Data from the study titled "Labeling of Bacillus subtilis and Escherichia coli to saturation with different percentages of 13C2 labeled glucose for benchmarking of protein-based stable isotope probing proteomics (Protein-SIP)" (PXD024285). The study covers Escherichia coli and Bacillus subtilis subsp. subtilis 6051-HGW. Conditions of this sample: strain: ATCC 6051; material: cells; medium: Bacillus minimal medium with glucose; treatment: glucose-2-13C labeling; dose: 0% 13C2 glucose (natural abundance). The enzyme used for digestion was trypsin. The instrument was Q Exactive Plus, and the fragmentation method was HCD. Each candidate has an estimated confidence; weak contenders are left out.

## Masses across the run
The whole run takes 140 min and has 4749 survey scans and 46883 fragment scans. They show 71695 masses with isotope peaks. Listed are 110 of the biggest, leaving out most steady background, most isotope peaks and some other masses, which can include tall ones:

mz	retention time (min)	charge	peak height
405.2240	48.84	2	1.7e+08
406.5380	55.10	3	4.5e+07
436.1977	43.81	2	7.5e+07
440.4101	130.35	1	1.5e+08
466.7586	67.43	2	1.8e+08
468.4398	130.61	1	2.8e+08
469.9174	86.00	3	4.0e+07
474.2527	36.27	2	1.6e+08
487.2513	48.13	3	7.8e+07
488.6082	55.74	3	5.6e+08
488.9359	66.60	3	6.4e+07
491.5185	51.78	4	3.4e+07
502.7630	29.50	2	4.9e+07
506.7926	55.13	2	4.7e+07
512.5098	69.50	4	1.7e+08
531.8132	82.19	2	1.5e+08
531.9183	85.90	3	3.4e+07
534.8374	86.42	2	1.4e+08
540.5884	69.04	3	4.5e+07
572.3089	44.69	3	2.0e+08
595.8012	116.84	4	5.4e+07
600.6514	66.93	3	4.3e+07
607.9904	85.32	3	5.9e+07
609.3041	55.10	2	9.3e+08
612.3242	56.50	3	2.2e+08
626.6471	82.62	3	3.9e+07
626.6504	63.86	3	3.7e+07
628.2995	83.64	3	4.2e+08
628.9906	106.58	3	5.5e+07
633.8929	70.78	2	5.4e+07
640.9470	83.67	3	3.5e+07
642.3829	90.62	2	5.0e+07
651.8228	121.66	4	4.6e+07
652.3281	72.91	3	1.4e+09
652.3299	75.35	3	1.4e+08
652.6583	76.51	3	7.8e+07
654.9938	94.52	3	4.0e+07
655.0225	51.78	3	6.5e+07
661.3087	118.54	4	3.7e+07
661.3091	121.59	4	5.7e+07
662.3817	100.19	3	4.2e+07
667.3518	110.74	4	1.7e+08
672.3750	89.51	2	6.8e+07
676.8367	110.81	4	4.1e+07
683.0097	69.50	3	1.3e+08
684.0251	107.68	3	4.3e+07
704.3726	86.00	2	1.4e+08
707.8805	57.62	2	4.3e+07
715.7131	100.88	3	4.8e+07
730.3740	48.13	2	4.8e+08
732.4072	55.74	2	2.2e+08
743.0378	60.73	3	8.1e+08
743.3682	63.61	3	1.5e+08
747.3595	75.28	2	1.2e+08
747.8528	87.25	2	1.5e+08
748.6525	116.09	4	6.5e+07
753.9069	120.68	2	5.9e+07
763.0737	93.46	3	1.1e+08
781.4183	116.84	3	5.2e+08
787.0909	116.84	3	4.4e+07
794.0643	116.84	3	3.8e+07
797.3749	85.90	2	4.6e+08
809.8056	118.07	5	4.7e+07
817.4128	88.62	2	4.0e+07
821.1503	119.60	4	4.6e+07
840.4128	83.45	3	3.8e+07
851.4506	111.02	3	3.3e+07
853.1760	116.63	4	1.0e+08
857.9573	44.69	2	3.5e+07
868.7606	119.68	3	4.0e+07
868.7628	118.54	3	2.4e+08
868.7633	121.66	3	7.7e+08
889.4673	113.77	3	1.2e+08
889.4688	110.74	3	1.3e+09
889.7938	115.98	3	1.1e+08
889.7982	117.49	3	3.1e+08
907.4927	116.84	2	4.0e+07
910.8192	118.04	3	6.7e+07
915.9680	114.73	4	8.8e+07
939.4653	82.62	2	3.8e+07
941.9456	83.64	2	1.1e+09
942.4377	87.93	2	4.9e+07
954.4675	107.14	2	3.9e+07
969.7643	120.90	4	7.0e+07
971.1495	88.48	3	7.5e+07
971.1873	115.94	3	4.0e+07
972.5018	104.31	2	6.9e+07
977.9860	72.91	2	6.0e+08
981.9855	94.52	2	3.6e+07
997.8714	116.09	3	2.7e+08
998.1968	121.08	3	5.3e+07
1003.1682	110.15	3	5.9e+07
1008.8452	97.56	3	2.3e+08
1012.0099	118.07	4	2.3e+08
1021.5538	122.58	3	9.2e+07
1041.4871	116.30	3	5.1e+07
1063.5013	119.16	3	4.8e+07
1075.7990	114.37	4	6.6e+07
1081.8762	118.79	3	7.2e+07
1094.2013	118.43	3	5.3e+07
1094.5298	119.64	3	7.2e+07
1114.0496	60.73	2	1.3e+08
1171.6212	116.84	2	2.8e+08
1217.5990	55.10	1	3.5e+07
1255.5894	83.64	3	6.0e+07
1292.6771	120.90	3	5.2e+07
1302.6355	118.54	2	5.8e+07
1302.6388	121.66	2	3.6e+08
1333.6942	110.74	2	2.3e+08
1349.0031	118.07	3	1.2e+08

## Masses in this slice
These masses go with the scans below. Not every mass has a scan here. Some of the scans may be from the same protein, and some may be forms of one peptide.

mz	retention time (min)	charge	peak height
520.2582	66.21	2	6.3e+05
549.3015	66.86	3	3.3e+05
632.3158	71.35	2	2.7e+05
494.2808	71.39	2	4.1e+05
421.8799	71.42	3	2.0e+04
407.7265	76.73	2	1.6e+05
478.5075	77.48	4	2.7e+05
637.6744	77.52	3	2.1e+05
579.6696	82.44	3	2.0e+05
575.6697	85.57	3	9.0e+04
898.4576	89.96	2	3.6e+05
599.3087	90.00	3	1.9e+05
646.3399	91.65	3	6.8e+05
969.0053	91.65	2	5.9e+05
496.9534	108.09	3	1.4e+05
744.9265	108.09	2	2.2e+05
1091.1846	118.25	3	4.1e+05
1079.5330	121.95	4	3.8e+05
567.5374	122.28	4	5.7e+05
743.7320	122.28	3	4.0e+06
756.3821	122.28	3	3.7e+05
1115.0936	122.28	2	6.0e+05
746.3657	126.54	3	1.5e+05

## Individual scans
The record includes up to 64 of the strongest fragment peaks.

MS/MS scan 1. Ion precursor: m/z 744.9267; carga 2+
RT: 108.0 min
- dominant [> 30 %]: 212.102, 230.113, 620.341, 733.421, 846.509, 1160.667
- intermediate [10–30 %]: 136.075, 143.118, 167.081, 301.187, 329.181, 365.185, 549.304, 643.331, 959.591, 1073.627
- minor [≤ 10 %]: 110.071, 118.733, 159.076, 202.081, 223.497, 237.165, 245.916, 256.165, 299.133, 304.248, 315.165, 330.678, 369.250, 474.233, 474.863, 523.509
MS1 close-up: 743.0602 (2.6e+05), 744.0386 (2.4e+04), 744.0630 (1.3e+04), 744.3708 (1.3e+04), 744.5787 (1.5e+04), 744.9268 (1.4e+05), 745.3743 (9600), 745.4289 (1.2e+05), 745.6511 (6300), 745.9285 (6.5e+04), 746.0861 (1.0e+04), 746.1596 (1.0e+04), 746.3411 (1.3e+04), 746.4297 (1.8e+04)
Marked peaks:
365.185  y3
549.304  y5
620.341  y6
733.421  y7
846.509  y8
959.591  y9
1073.627  y10
1160.667  y11
159.076  b2
230.113  b3
329.181  b4
212.102  b3-H2O
301.187  a4
202.081  internal-SN
256.165  internal-IAA
315.165  internal-SNI
369.250  internal-LIAA
ID: ASAVSNILIAAIMSK
Conf.: very strong, 99%

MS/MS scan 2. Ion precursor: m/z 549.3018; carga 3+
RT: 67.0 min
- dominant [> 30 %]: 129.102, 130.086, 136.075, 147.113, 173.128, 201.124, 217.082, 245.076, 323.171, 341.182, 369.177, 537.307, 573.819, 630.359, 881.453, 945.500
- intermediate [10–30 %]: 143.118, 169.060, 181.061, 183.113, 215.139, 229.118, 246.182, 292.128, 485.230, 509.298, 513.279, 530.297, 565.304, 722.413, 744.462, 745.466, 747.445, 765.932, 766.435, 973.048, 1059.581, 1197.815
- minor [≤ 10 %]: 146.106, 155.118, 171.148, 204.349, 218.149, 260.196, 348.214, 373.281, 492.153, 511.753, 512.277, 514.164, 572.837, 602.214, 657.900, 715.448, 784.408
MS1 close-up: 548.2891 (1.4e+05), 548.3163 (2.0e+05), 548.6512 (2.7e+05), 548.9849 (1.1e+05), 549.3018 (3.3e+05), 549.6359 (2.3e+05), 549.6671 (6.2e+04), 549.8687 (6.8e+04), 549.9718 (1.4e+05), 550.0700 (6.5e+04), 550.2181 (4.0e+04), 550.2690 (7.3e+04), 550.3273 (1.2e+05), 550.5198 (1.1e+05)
Marked peaks:
147.113  y1
246.182  y2
537.307  y4
747.445  y6
509.298  y8^2
573.819  y9^2
630.359  y10^2
129.102  y1-H2O
130.086  y1-NH3
565.304  y9-NH3^2
169.060  b2-H2O
369.177  b4-H2O
881.453  b8-H2O
173.128  internal-SI-CO
183.113  internal-SI-H2O
201.124  internal-SI
292.128  internal-YQ
513.279  internal-IERN
136.075  imm. Y
ID: EGSIIERNPLYQVK
Conf.: very strong, 99%

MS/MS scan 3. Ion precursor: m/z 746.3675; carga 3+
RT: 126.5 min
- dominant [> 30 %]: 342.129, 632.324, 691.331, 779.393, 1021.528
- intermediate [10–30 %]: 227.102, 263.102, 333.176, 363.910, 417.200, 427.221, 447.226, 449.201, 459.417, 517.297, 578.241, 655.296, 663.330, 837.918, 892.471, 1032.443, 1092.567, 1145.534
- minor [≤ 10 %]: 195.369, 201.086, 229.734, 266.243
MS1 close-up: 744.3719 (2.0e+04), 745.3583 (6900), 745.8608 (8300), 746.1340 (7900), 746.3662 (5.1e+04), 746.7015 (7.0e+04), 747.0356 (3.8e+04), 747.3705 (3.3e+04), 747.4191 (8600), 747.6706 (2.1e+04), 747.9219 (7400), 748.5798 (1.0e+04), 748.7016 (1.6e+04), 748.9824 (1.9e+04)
Marked peaks:
333.176  y3
517.297  y5
632.324  y6
779.393  y7
892.471  y8
1021.528  y9
1092.567  y10
449.201  b4
578.241  b5
691.331  b6
1032.443  b9
1145.534  b10
663.330  a6
201.086  internal-AE
227.102  internal-PE
263.102  internal-FD
342.129  internal-PED
447.226  internal-LFDA
655.296  internal-PEDIAE
ID: YGLDEIPEDIAELFDAIGEK
Conf.: very strong, 99%

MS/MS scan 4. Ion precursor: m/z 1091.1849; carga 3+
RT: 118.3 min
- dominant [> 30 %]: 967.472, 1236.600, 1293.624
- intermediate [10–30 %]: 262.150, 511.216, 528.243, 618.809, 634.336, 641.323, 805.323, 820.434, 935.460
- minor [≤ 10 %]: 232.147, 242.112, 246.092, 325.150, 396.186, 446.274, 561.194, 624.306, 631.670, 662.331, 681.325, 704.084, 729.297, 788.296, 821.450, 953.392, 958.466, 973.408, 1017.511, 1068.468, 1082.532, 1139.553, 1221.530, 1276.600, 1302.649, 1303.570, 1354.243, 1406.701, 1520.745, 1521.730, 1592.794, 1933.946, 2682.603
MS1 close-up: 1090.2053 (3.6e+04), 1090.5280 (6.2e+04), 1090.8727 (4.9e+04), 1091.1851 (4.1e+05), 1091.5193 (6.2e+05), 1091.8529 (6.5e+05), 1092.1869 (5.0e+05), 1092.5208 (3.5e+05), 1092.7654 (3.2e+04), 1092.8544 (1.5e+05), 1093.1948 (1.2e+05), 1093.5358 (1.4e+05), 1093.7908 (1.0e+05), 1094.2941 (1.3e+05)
Marked peaks:
262.150  y2
446.274  y4
634.336  y6
820.434  y8
935.460  y9
1082.532  y10
1139.553  y11
1236.600  y12
618.809  y12^2
1293.624  y13
1406.701  y14
1520.745  y15
1933.946  y20
967.472  y20^2
246.092  b2
561.194  b5
805.323  b7
1276.600  y13-NH3
958.466  y20-H2O^2
788.296  b7-NH3
1221.530  b11-H2O
242.112  internal-PGS
528.243  internal-PGSTAN
ID: MNEADMLFSVTVPGSTANLGPGFDSVGMALSR
Conf.: strong, 90%

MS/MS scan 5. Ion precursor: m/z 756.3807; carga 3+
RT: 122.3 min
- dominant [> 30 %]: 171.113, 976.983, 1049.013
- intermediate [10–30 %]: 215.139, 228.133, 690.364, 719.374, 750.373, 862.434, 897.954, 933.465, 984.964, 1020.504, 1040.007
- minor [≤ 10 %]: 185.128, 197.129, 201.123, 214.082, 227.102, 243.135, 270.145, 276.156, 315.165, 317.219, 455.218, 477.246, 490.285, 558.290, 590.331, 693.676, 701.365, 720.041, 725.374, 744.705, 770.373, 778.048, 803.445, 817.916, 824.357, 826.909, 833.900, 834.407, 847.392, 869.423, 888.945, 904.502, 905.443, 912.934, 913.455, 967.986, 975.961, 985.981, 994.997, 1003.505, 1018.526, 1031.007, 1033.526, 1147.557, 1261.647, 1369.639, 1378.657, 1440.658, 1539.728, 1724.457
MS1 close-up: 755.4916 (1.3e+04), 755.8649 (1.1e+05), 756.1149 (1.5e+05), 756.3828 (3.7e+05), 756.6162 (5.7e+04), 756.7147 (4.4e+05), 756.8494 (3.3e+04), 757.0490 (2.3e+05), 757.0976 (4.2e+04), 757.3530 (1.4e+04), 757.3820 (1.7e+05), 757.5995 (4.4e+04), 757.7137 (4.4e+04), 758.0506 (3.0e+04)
Marked peaks:
317.219  y3
477.246  y4
590.331  y5
719.374  y6
834.407  y7
905.443  y8
1018.526  y9
1369.639  y12
1440.658  y13
1539.728  y14
770.373  y14^2
826.909  y15^2
862.434  y16^2
897.954  y17^2
933.465  y18^2
976.983  y19^2
1020.504  y20^2
1049.013  y21^2
171.113  b2
228.133  b3
315.165  b4
701.365  y6-H2O
817.916  y15-H2O^2
888.945  y17-H2O^2
967.986  y19-H2O^2
1040.007  y21-H2O^2
455.218  b6-H2O
750.373  precursor-H2O^3
185.128  internal-AI
215.139  internal-EL-CO
243.135  internal-EL
ID: GLGSSAAAIVAAIELADELC[Carbamidomethyl]GLK plus a calcium ion in place of two protons (+37.947 Da), site not determined
Conf.: strong, 90%

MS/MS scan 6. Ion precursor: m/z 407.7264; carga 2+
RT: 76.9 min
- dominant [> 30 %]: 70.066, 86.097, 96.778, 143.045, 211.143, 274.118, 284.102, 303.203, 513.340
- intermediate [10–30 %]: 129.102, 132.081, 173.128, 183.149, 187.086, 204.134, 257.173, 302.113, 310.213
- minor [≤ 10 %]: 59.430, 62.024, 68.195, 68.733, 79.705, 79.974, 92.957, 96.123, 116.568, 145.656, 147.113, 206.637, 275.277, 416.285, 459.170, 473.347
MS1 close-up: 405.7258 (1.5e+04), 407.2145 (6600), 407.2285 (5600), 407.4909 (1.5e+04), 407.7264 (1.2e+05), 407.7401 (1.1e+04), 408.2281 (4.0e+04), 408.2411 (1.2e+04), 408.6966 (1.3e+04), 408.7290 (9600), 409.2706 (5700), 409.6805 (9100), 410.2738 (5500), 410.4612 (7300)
Marked peaks:
147.113  y1
204.134  y2
303.203  y3
416.285  y4
513.340  y5
257.173  y5^2
302.113  b2
129.102  y1-H2O
284.102  b2-H2O
274.118  a2
183.149  internal-PL-CO
211.143  internal-PL
310.213  internal-PLV
70.066  imm. P
86.097  imm. L/I
ID: DWPLVGK
Conf.: very strong, 99%

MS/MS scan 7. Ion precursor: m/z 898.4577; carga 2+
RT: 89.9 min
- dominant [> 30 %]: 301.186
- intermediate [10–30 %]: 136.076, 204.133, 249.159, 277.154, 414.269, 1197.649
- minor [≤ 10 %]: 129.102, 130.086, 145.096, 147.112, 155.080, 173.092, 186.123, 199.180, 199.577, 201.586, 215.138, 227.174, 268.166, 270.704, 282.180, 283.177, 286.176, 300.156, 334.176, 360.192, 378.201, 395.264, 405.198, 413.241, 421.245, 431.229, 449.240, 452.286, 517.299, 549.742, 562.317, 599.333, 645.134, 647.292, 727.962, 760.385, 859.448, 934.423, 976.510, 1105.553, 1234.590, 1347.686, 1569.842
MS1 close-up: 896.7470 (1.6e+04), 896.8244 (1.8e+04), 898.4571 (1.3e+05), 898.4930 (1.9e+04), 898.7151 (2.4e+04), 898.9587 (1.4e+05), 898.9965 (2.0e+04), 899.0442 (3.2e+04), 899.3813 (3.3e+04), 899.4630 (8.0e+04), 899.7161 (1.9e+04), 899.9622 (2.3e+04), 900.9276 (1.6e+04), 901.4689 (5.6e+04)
Marked peaks:
147.112  y1
204.133  y2
301.186  y3
414.269  y4
976.510  y9
1105.553  y10
1234.590  y11
1347.686  y12
760.385  y14^2
277.154  b2
378.201  b3
449.240  b4
562.317  b5
129.102  y1-H2O
130.086  y1-NH3
186.123  y2-H2O
283.177  y3-H2O
360.192  b3-H2O
431.229  b4-H2O
249.159  a2
421.245  a4
145.096  internal-TA-CO
155.080  internal-PG
173.092  internal-TA
199.180  internal-II-CO
215.138  internal-LT
227.174  internal-II
268.166  internal-IPG
286.176  internal-LTA
136.076  imm. Y
ID: YLTALEEGNYDIIPGK
Conf.: very strong, 99%

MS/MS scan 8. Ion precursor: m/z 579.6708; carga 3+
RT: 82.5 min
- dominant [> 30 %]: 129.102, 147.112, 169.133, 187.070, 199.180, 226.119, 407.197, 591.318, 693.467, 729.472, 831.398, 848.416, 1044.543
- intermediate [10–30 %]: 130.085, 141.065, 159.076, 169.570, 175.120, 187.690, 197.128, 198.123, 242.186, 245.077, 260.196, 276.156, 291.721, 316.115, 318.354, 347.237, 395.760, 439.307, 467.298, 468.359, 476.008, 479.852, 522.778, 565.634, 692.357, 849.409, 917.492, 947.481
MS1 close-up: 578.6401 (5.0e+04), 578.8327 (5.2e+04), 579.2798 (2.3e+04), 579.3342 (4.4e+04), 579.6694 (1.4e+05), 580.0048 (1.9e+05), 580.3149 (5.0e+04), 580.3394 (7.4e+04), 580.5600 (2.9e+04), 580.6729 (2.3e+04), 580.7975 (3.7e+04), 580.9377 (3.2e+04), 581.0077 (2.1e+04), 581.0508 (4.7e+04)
Marked peaks:
147.112  y1
276.156  y2
407.197  y3
591.318  y5
848.416  y7
947.481  y8
1044.543  y9
522.778  y9^2
468.359  b4
693.467  b6
347.237  b6^2
395.760  b7^2
129.102  y1-H2O
130.085  y1-NH3
831.398  y7-NH3
169.133  b3-H2O^2
199.180  a2
197.128  internal-PV
198.123  internal-PQ-CO
226.119  internal-PQ
242.186  internal-LK
467.298  internal-KLPQ
ID: LLKLPQPVQEAIMEK
Conf.: very strong, 99%

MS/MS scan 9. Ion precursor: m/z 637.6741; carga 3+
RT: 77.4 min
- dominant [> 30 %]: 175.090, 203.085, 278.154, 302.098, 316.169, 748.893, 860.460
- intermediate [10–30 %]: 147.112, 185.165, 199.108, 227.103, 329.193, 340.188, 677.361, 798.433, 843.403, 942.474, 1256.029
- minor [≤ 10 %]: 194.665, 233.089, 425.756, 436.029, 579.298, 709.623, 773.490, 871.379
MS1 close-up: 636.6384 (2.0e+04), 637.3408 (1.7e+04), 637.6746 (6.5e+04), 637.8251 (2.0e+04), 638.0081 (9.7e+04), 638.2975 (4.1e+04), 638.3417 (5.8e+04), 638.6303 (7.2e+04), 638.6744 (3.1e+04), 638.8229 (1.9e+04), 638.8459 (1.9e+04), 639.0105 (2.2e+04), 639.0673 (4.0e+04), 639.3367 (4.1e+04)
Marked peaks:
147.112  y1
278.154  y2
843.403  y7
942.474  y8
579.298  y10^2
748.893  y13^2
798.433  y14^2
203.085  b2
316.169  b3
175.090  a2
199.108  internal-PE-CO
227.103  internal-PE
340.188  internal-PEL
ID: AMLVPELSKVEHVAEMK
Conf.: very strong, 99%

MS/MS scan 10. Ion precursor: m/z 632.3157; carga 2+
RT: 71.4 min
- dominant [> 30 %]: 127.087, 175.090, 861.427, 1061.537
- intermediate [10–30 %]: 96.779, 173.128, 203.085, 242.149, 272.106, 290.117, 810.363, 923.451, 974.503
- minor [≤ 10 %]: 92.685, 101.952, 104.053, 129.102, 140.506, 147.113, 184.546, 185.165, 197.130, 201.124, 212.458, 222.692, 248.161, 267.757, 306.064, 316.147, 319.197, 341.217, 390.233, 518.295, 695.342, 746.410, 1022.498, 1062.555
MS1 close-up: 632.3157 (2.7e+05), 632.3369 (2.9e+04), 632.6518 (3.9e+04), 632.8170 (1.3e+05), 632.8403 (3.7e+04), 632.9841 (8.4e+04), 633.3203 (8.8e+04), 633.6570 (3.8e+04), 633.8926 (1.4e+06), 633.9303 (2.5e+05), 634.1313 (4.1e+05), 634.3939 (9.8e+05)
Marked peaks:
147.113  y1
248.161  y2
319.197  y3
390.233  y4
518.295  y5
746.410  y7
861.427  y8
974.503  y9
1061.537  y10
203.085  b2
290.117  b3
129.102  y1-H2O
272.106  b3-H2O
175.090  a2
173.128  internal-SL-CO
201.124  internal-SL
242.149  internal-LQ
316.147  internal-SLD
104.053  imm. M
ID: AMSLDDLQAATK
Conf.: very strong, 99%

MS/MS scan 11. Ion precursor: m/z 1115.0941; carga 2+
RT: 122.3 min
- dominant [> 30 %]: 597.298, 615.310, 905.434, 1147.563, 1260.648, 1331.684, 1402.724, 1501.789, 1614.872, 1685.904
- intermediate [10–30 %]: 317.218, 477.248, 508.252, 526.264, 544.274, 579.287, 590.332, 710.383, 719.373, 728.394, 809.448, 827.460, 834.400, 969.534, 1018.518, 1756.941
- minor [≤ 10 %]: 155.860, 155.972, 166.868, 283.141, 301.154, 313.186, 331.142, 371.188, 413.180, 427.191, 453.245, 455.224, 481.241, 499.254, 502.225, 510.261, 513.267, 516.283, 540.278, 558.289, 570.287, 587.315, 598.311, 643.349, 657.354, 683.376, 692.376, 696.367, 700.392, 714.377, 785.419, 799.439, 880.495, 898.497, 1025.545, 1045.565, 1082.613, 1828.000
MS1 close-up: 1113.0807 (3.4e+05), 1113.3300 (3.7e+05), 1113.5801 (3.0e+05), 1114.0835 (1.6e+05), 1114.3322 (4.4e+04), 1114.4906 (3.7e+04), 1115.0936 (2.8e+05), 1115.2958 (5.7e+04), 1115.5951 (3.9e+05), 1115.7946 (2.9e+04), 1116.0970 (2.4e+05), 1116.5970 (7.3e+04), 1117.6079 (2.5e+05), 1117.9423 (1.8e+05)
Against scan 5, this peptide measures about 37.95 Da lighter. Recurring here: that scan's y3, y4, y5, y6, y7, y8 and y9. Shifted by that mass: scan 5's y12 to 1331.684, y13 to 1402.724, y14 to 1501.789.
Marked peaks:
317.218  y3
477.248  y4
590.332  y5
719.373  y6
834.400  y7
905.434  y8
1018.518  y9
1147.563  y10
1260.648  y11
1331.684  y12
1402.724  y13
1501.789  y14
1614.872  y15
1685.904  y16
1756.941  y17
544.274  b7
615.310  b8
728.394  b9
827.460  b10
898.497  b11
969.534  b12
1082.613  b13
455.224  b6-H2O
526.264  b7-H2O
597.298  b8-H2O
710.383  b9-H2O
809.448  b10-H2O
587.315  a8
331.142  internal-LC[Carbamidomethyl]G
ID: GLGSSAAAIVAAIELADELC[Carbamidomethyl]GLK
Conf.: very strong, 99%

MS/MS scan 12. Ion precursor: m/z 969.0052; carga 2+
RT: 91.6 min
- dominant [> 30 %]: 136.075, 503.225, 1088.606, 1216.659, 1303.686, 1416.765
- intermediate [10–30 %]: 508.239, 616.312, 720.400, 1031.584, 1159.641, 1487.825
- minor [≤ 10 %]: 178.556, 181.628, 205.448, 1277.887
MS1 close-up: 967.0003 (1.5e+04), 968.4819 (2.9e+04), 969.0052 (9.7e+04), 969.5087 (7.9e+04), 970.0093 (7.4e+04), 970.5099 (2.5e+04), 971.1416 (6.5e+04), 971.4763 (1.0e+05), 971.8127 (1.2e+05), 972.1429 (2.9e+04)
Marked peaks:
508.239  y4
720.400  y6
1031.584  y9
1088.606  y10
1159.641  y11
1216.659  y12
1303.686  y13
1416.765  y14
1487.825  y15
503.225  b6-H2O
616.312  b7-H2O
136.075  imm. Y
ID: GAYGTALSGAGPTILVMTEK
Conf.: strong, 90%

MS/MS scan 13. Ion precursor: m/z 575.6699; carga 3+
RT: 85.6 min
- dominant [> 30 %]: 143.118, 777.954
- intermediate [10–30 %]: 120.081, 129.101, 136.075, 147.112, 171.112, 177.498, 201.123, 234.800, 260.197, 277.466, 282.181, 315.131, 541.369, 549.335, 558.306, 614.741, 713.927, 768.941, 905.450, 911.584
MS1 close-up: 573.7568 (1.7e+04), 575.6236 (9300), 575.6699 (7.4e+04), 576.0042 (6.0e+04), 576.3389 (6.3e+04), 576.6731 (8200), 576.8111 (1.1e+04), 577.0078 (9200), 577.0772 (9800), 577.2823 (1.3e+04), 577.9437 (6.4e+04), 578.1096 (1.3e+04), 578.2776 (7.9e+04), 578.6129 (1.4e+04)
Marked peaks:
147.112  y1
260.197  y2
541.369  y5
911.584  y8
549.335  y9^2
713.927  y12^2
777.954  y13^2
171.112  b2
129.101  y1-H2O
768.941  y13-H2O^2
143.118  a2
201.123  internal-SL
282.181  internal-IPA
ID: AVQSLEWEKIPAIIK
Conf.: very strong, 99%

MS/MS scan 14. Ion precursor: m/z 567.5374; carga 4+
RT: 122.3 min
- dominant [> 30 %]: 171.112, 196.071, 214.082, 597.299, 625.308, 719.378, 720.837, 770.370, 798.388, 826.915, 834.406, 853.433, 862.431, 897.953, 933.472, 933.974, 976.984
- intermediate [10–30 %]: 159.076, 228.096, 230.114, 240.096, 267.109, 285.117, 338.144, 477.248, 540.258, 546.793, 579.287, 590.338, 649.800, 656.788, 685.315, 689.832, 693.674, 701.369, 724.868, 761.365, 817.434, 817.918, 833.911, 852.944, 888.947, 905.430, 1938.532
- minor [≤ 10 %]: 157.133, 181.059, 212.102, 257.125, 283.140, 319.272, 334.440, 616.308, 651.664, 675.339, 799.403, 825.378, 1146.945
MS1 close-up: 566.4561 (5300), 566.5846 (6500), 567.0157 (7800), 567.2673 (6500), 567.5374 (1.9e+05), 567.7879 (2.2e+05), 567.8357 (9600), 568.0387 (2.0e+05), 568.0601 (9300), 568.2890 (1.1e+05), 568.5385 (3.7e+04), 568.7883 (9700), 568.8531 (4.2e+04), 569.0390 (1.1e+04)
Same neutral mass as scan 5, in a different charge state and at about the same time. Recurring here: scan 5's y7, y8, y14^2, y15^2, y16^2, y17^2, y18^2 and y19^2.
Marked peaks:
477.248  y4
590.338  y5
719.378  y6
834.406  y7
905.430  y8
649.800  y11^2
685.315  y12^2
720.837  y13^2
770.370  y14^2
826.915  y15^2
862.431  y16^2
897.953  y17^2
933.472  y18^2
976.984  y19^2
171.112  b2
701.369  y6-H2O
761.365  y14-H2O^2
817.918  y15-H2O^2
853.433  y16-H2O^2
888.947  y17-H2O^2
597.299  b8-H2O
159.076  internal-SA
212.102  internal-SAA-H2O
230.114  internal-SAA
933.974  y18^2 iso1
ID: GLGSSAAAIVAAIELADELC[Carbamidomethyl]GLK, carrying a calcium ion in place of two protons (+37.947 Da) at an undetermined site
Conf.: strong, 90%

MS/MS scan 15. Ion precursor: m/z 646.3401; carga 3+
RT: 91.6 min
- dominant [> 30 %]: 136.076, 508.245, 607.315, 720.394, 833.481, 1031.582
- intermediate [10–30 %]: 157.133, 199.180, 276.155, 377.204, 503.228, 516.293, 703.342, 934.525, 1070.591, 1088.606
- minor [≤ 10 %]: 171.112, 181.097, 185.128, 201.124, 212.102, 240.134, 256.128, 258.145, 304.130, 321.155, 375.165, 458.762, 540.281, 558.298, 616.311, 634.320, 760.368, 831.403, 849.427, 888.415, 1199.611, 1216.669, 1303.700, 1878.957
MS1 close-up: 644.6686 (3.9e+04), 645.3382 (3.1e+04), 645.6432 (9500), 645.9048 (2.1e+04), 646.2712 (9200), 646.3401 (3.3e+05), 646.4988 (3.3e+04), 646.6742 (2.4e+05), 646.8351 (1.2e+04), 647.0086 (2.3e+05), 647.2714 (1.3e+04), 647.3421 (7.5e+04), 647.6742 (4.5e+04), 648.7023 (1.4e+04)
Same neutral mass as scan 12, in a different charge state and at about the same time. Shared peaks include scan 12's y4, y6, y9, y10, y12 and y13.
Marked peaks:
276.155  y2
377.204  y3
508.245  y4
607.315  y5
720.394  y6
833.481  y7
934.525  y8
1031.582  y9
516.293  y9^2
1088.606  y10
1216.669  y12
1303.700  y13
634.320  b7
258.145  y2-H2O
458.762  y8-H2O^2
1070.591  y10-H2O
503.228  b6-H2O
616.311  b7-H2O
703.342  b8-H2O
760.368  b9-H2O
831.403  b10-H2O
888.415  b11-H2O
1199.611  b14-H2O
157.133  internal-AL-CO
185.128  internal-AL
201.124  internal-LS
256.128  internal-GPT
136.076  imm. Y
ID: GAYGTALSGAGPTILVMTEK
Conf.: very strong, 99%

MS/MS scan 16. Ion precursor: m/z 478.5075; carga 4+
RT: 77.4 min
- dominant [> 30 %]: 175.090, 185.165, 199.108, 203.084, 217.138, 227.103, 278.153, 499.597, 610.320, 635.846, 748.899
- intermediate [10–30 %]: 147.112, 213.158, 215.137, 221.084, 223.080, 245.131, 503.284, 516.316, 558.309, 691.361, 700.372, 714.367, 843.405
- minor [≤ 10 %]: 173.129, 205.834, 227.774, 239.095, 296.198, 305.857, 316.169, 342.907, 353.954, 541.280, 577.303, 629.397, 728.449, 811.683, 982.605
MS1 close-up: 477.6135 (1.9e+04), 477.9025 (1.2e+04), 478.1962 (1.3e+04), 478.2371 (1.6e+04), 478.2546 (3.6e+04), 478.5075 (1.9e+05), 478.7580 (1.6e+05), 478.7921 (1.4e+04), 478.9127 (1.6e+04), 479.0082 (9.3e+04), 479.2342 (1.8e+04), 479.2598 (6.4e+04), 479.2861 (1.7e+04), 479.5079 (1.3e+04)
Same neutral mass as scan 9, at another charge and at about the same time. Recurring here: that scan's b2, b3, y1, y2, y7 and y13^2.
Marked peaks:
147.112  y1
278.153  y2
577.303  y5
714.367  y6
843.405  y7
635.846  y11^2
700.372  y12^2
748.899  y13^2
499.597  y13^3
203.084  b2
316.169  b3
691.361  y12-H2O^2
175.090  a2
185.165  internal-LV-CO
199.108  internal-PE-CO
213.158  internal-LV
217.138  internal-ML-CO
227.103  internal-PE
245.131  internal-ML
ID: AMLVPELSKVEHVAEMK
Conf.: very strong, 99%

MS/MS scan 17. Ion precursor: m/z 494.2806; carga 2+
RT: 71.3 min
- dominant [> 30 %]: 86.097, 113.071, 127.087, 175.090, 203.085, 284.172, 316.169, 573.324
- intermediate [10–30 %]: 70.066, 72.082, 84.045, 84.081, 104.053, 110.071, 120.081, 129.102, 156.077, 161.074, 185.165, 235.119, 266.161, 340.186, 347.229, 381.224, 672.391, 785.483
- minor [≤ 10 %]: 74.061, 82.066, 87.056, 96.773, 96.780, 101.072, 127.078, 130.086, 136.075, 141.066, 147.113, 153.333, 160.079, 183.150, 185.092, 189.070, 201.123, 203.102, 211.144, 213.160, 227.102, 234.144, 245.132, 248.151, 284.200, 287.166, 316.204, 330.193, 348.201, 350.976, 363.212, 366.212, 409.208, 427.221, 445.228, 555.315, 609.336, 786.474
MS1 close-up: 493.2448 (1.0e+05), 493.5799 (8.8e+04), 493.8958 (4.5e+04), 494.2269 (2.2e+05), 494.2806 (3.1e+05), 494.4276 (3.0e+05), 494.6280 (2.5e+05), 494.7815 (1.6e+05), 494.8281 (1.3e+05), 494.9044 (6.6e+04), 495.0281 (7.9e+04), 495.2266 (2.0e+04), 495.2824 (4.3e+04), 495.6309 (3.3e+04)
Against scan 9, this peptide measures about 923.45 Da lighter. Shared peaks include scan 9's b2, b3 and y1. Moved by the same mass, divided by the ion's charge: scan 9's y13^2 to 287.166 (y5^2 here).
Marked peaks:
147.113  y1
234.144  y2
347.229  y3
573.324  y5
287.166  y5^2
672.391  y6
785.483  y7
203.085  b2
316.169  b3
129.102  y1-H2O
130.086  y1-NH3
555.315  y5-H2O
175.090  a2
185.165  internal-LV-CO
201.123  internal-LS
213.160  internal-LV
227.102  internal-PE
245.132  internal-ML
340.186  internal-PEL
427.221  internal-PELS
70.066  imm. P
72.082  imm. V
84.045  imm. E-H2O
84.081  imm. K-NH3
86.097  imm. L/I
104.053  imm. M
ID: AMLVPELSK
Conf.: very strong, 99%

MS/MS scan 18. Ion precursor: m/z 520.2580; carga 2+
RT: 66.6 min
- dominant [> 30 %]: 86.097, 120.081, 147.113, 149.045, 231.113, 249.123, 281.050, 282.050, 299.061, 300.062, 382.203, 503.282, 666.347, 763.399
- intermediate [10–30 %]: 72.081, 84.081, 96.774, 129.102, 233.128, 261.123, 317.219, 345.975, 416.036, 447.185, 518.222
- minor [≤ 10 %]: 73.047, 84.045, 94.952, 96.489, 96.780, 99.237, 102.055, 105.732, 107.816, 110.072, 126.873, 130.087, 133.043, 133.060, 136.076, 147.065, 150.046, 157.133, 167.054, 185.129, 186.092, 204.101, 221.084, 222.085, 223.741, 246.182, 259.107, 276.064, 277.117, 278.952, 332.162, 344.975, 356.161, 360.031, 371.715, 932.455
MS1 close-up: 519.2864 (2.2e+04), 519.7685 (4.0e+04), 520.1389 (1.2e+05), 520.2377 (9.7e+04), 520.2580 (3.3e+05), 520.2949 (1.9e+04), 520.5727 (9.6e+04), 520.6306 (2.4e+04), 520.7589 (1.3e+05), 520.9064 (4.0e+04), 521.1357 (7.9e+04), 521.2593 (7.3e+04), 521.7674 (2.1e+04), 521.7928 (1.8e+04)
Marked peaks:
147.113  y1
246.182  y2
317.219  y3
503.282  y5
666.347  y6
763.399  y7
382.203  y7^2
277.117  b2
129.102  y1-H2O
130.087  y1-NH3
259.107  b2-H2O
356.161  b3-H2O
102.055  a1
249.123  a2
233.128  internal-PY-CO
261.123  internal-PY
332.162  internal-PYA
447.185  internal-PYAD
518.222  internal-PYADA
72.081  imm. V
84.045  imm. E-H2O
84.081  imm. K-NH3
120.081  imm. F
136.076  imm. Y
ID: EFPYADAVK
Conf.: very strong, 99%

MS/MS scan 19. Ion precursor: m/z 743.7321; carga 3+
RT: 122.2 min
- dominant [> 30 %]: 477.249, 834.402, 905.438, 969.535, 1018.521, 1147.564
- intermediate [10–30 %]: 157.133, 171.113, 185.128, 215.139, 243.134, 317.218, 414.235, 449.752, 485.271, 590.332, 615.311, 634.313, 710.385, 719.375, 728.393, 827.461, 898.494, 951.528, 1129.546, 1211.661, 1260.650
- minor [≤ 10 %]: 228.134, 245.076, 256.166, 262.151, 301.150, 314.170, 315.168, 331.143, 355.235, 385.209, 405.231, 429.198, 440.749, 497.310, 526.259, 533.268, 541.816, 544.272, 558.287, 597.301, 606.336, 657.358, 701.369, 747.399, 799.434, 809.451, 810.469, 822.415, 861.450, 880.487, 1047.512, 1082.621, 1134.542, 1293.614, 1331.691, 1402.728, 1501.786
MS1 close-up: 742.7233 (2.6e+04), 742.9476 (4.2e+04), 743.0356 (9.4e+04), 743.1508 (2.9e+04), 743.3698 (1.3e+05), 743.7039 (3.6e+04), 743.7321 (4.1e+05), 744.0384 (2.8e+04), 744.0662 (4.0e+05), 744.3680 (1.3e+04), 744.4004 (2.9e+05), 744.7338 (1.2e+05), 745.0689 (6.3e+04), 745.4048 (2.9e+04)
The same neutral mass as scan 11, at another charge and at about the same time. The peaks in common include that scan's y7, y8, y9, y10, y11, y12, y13 and y14.
Marked peaks:
317.218  y3
477.249  y4
590.332  y5
719.375  y6
834.402  y7
905.438  y8
1018.521  y9
1147.564  y10
1260.650  y11
1331.691  y12
1402.728  y13
1501.786  y14
171.113  b2
228.134  b3
315.168  b4
544.272  b7
615.311  b8
728.393  b9
827.461  b10
898.494  b11
969.535  b12
1082.621  b13
1211.661  b14
701.369  y6-H2O
1129.546  y10-H2O
799.434  y15-NH3^2
526.259  b7-H2O
597.301  b8-H2O
710.385  b9-H2O
809.451  b10-H2O
880.487  b11-H2O
951.528  b12-H2O
157.133  internal-AI-CO
185.128  internal-AI
245.076  internal-DE
256.166  internal-AAI
301.150  internal-SAAA
314.170  internal-AIE
331.143  internal-LC[Carbamidomethyl]G
355.235  internal-AAIV
385.209  internal-AAIE
429.198  internal-ELAD
ID: GLGSSAAAIVAAIELADELC[Carbamidomethyl]GLK
Conf.: very strong, 99%
Apparently also in the isolation window: LEHTINNLSASGENLTAAESR, 3+, precursor 743.04. Ions: b2 243.134, y2 262.151, y5 533.268, y6 634.313, y7 747.399, b7 822.415, y10 1047.512, y11 1134.542

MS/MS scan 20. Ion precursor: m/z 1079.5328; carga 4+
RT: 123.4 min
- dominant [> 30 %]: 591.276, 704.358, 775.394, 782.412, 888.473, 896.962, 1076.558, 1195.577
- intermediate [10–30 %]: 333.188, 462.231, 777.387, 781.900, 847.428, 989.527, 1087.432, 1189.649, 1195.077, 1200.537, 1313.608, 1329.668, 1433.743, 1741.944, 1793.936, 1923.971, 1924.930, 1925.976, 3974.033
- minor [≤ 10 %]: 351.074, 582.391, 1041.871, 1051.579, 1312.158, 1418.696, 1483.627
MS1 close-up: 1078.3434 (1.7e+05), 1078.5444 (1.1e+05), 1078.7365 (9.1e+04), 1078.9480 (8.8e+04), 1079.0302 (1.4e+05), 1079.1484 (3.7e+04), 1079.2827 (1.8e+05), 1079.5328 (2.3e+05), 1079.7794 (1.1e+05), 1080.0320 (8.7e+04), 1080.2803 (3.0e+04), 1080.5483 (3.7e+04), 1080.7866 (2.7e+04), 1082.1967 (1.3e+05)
Marked peaks: -
ID: no reliable match

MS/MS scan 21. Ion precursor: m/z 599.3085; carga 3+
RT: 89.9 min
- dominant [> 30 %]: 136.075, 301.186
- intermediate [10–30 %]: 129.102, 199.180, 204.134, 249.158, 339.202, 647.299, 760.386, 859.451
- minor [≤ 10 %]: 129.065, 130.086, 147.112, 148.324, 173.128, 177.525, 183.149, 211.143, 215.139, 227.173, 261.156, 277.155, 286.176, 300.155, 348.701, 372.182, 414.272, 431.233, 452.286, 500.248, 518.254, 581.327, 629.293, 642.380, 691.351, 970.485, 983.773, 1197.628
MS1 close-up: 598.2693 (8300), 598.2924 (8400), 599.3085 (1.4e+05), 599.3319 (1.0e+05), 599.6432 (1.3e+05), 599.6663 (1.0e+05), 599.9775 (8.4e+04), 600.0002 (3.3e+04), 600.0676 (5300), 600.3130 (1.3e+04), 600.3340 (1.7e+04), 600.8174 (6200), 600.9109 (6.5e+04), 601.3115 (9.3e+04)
The same neutral mass as scan 7, at another charge and at about the same time. Recurring here: that scan's b2, y1, y2, y3, y4 and y14^2.
Marked peaks:
147.112  y1
204.134  y2
301.186  y3
414.272  y4
642.380  y6
760.386  y14^2
277.155  b2
129.102  y1-H2O
130.086  y1-NH3
431.233  b4-H2O
249.158  a2
183.149  internal-IP-CO
211.143  internal-IP
215.139  internal-LT
286.176  internal-LTA
136.075  imm. Y
ID: YLTALEEGNYDIIPGK
Conf.: strong, 90%

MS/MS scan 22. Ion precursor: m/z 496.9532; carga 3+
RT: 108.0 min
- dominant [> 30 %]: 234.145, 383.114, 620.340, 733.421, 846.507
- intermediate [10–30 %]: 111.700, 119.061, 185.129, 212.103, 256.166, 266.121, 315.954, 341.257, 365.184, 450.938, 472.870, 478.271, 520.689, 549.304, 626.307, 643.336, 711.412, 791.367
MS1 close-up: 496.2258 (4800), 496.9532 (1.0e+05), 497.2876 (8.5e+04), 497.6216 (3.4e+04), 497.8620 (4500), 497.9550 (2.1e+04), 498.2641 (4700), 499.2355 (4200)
The same neutral mass as scan 1, in a different charge state and at about the same time. Shared peaks include that scan's y3, y5, y6, y7 and y8.
Marked peaks:
234.145  y2
365.184  y3
478.271  y4
549.304  y5
620.340  y6
733.421  y7
846.507  y8
643.336  b7
212.103  b3-H2O
626.307  b7-NH3
185.129  internal-IA
256.166  internal-IAA
ID: ASAVSNILIAAIMSK
Conf.: very strong, 99%

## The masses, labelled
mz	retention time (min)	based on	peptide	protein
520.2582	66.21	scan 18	EFPYADAVK	thrB
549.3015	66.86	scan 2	EGSIIERNPLYQVK	thrB
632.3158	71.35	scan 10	AMSLDDLQAATK	rodZ
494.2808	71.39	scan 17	AMLVPELSK	thrB
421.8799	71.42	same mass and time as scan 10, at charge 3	AMSLDDLQAATK	rodZ
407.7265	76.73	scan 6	DWPLVGK	thrB
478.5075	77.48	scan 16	AMLVPELSKVEHVAEMK	thrB
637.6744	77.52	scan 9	AMLVPELSKVEHVAEMK	thrB
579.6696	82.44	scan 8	LLKLPQPVQEAIMEK	noc
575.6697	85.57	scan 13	AVQSLEWEKIPAIIK	noc
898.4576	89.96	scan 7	YLTALEEGNYDIIPGK	rodZ
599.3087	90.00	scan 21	YLTALEEGNYDIIPGK	rodZ
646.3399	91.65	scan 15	GAYGTALSGAGPTILVMTEK	thrB
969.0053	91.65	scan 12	GAYGTALSGAGPTILVMTEK	thrB
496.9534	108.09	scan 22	ASAVSNILIAAIMSK	thrB
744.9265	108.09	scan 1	ASAVSNILIAAIMSK	thrB
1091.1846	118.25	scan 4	MNEADMLFSVTVPGSTANLGPGFDSVGMALSR	thrB
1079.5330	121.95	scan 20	no label	-
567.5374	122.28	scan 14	GLGSSAAAIVAAIELADELC[Carbamidomethyl]GLK with a calcium ion in place of two protons (+37.947 Da); the site is not settled	thrB
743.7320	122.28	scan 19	GLGSSAAAIVAAIELADELC[Carbamidomethyl]GLK	thrB
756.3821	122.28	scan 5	GLGSSAAAIVAAIELADELC[Carbamidomethyl]GLK and a calcium ion in place of two protons (+37.947 Da), position not fixed by the fragments	thrB
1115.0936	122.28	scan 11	GLGSSAAAIVAAIELADELC[Carbamidomethyl]GLK	thrB
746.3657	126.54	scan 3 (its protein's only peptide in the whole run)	YGLDEIPEDIAELFDAIGEK	rbgA (rests on one peptide)

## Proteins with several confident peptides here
- Scans 1, 2, 4, 5, 6, 9, 11, 12, 14, 15, 16, 17, 18, 19 and 22: 9 peptides of Homoserine kinase (thrB, P04948). These scans cover residues 1-32, 95-117, 188-218, 231-267 and 294-307 of its 309 residues.
- Scans 7, 10 and 21: 2 peptides of Cell shape determination factor (rodZ, A0AAT9J3Y0). These scans cover residues 19-30 and 35-50 of its 307 residues.
- Scans 8 and 13: 2 peptides of Nucleoid occlusion protein (noc, P37524). These scans cover residues 92-106 and 167-181 of its 283 residues.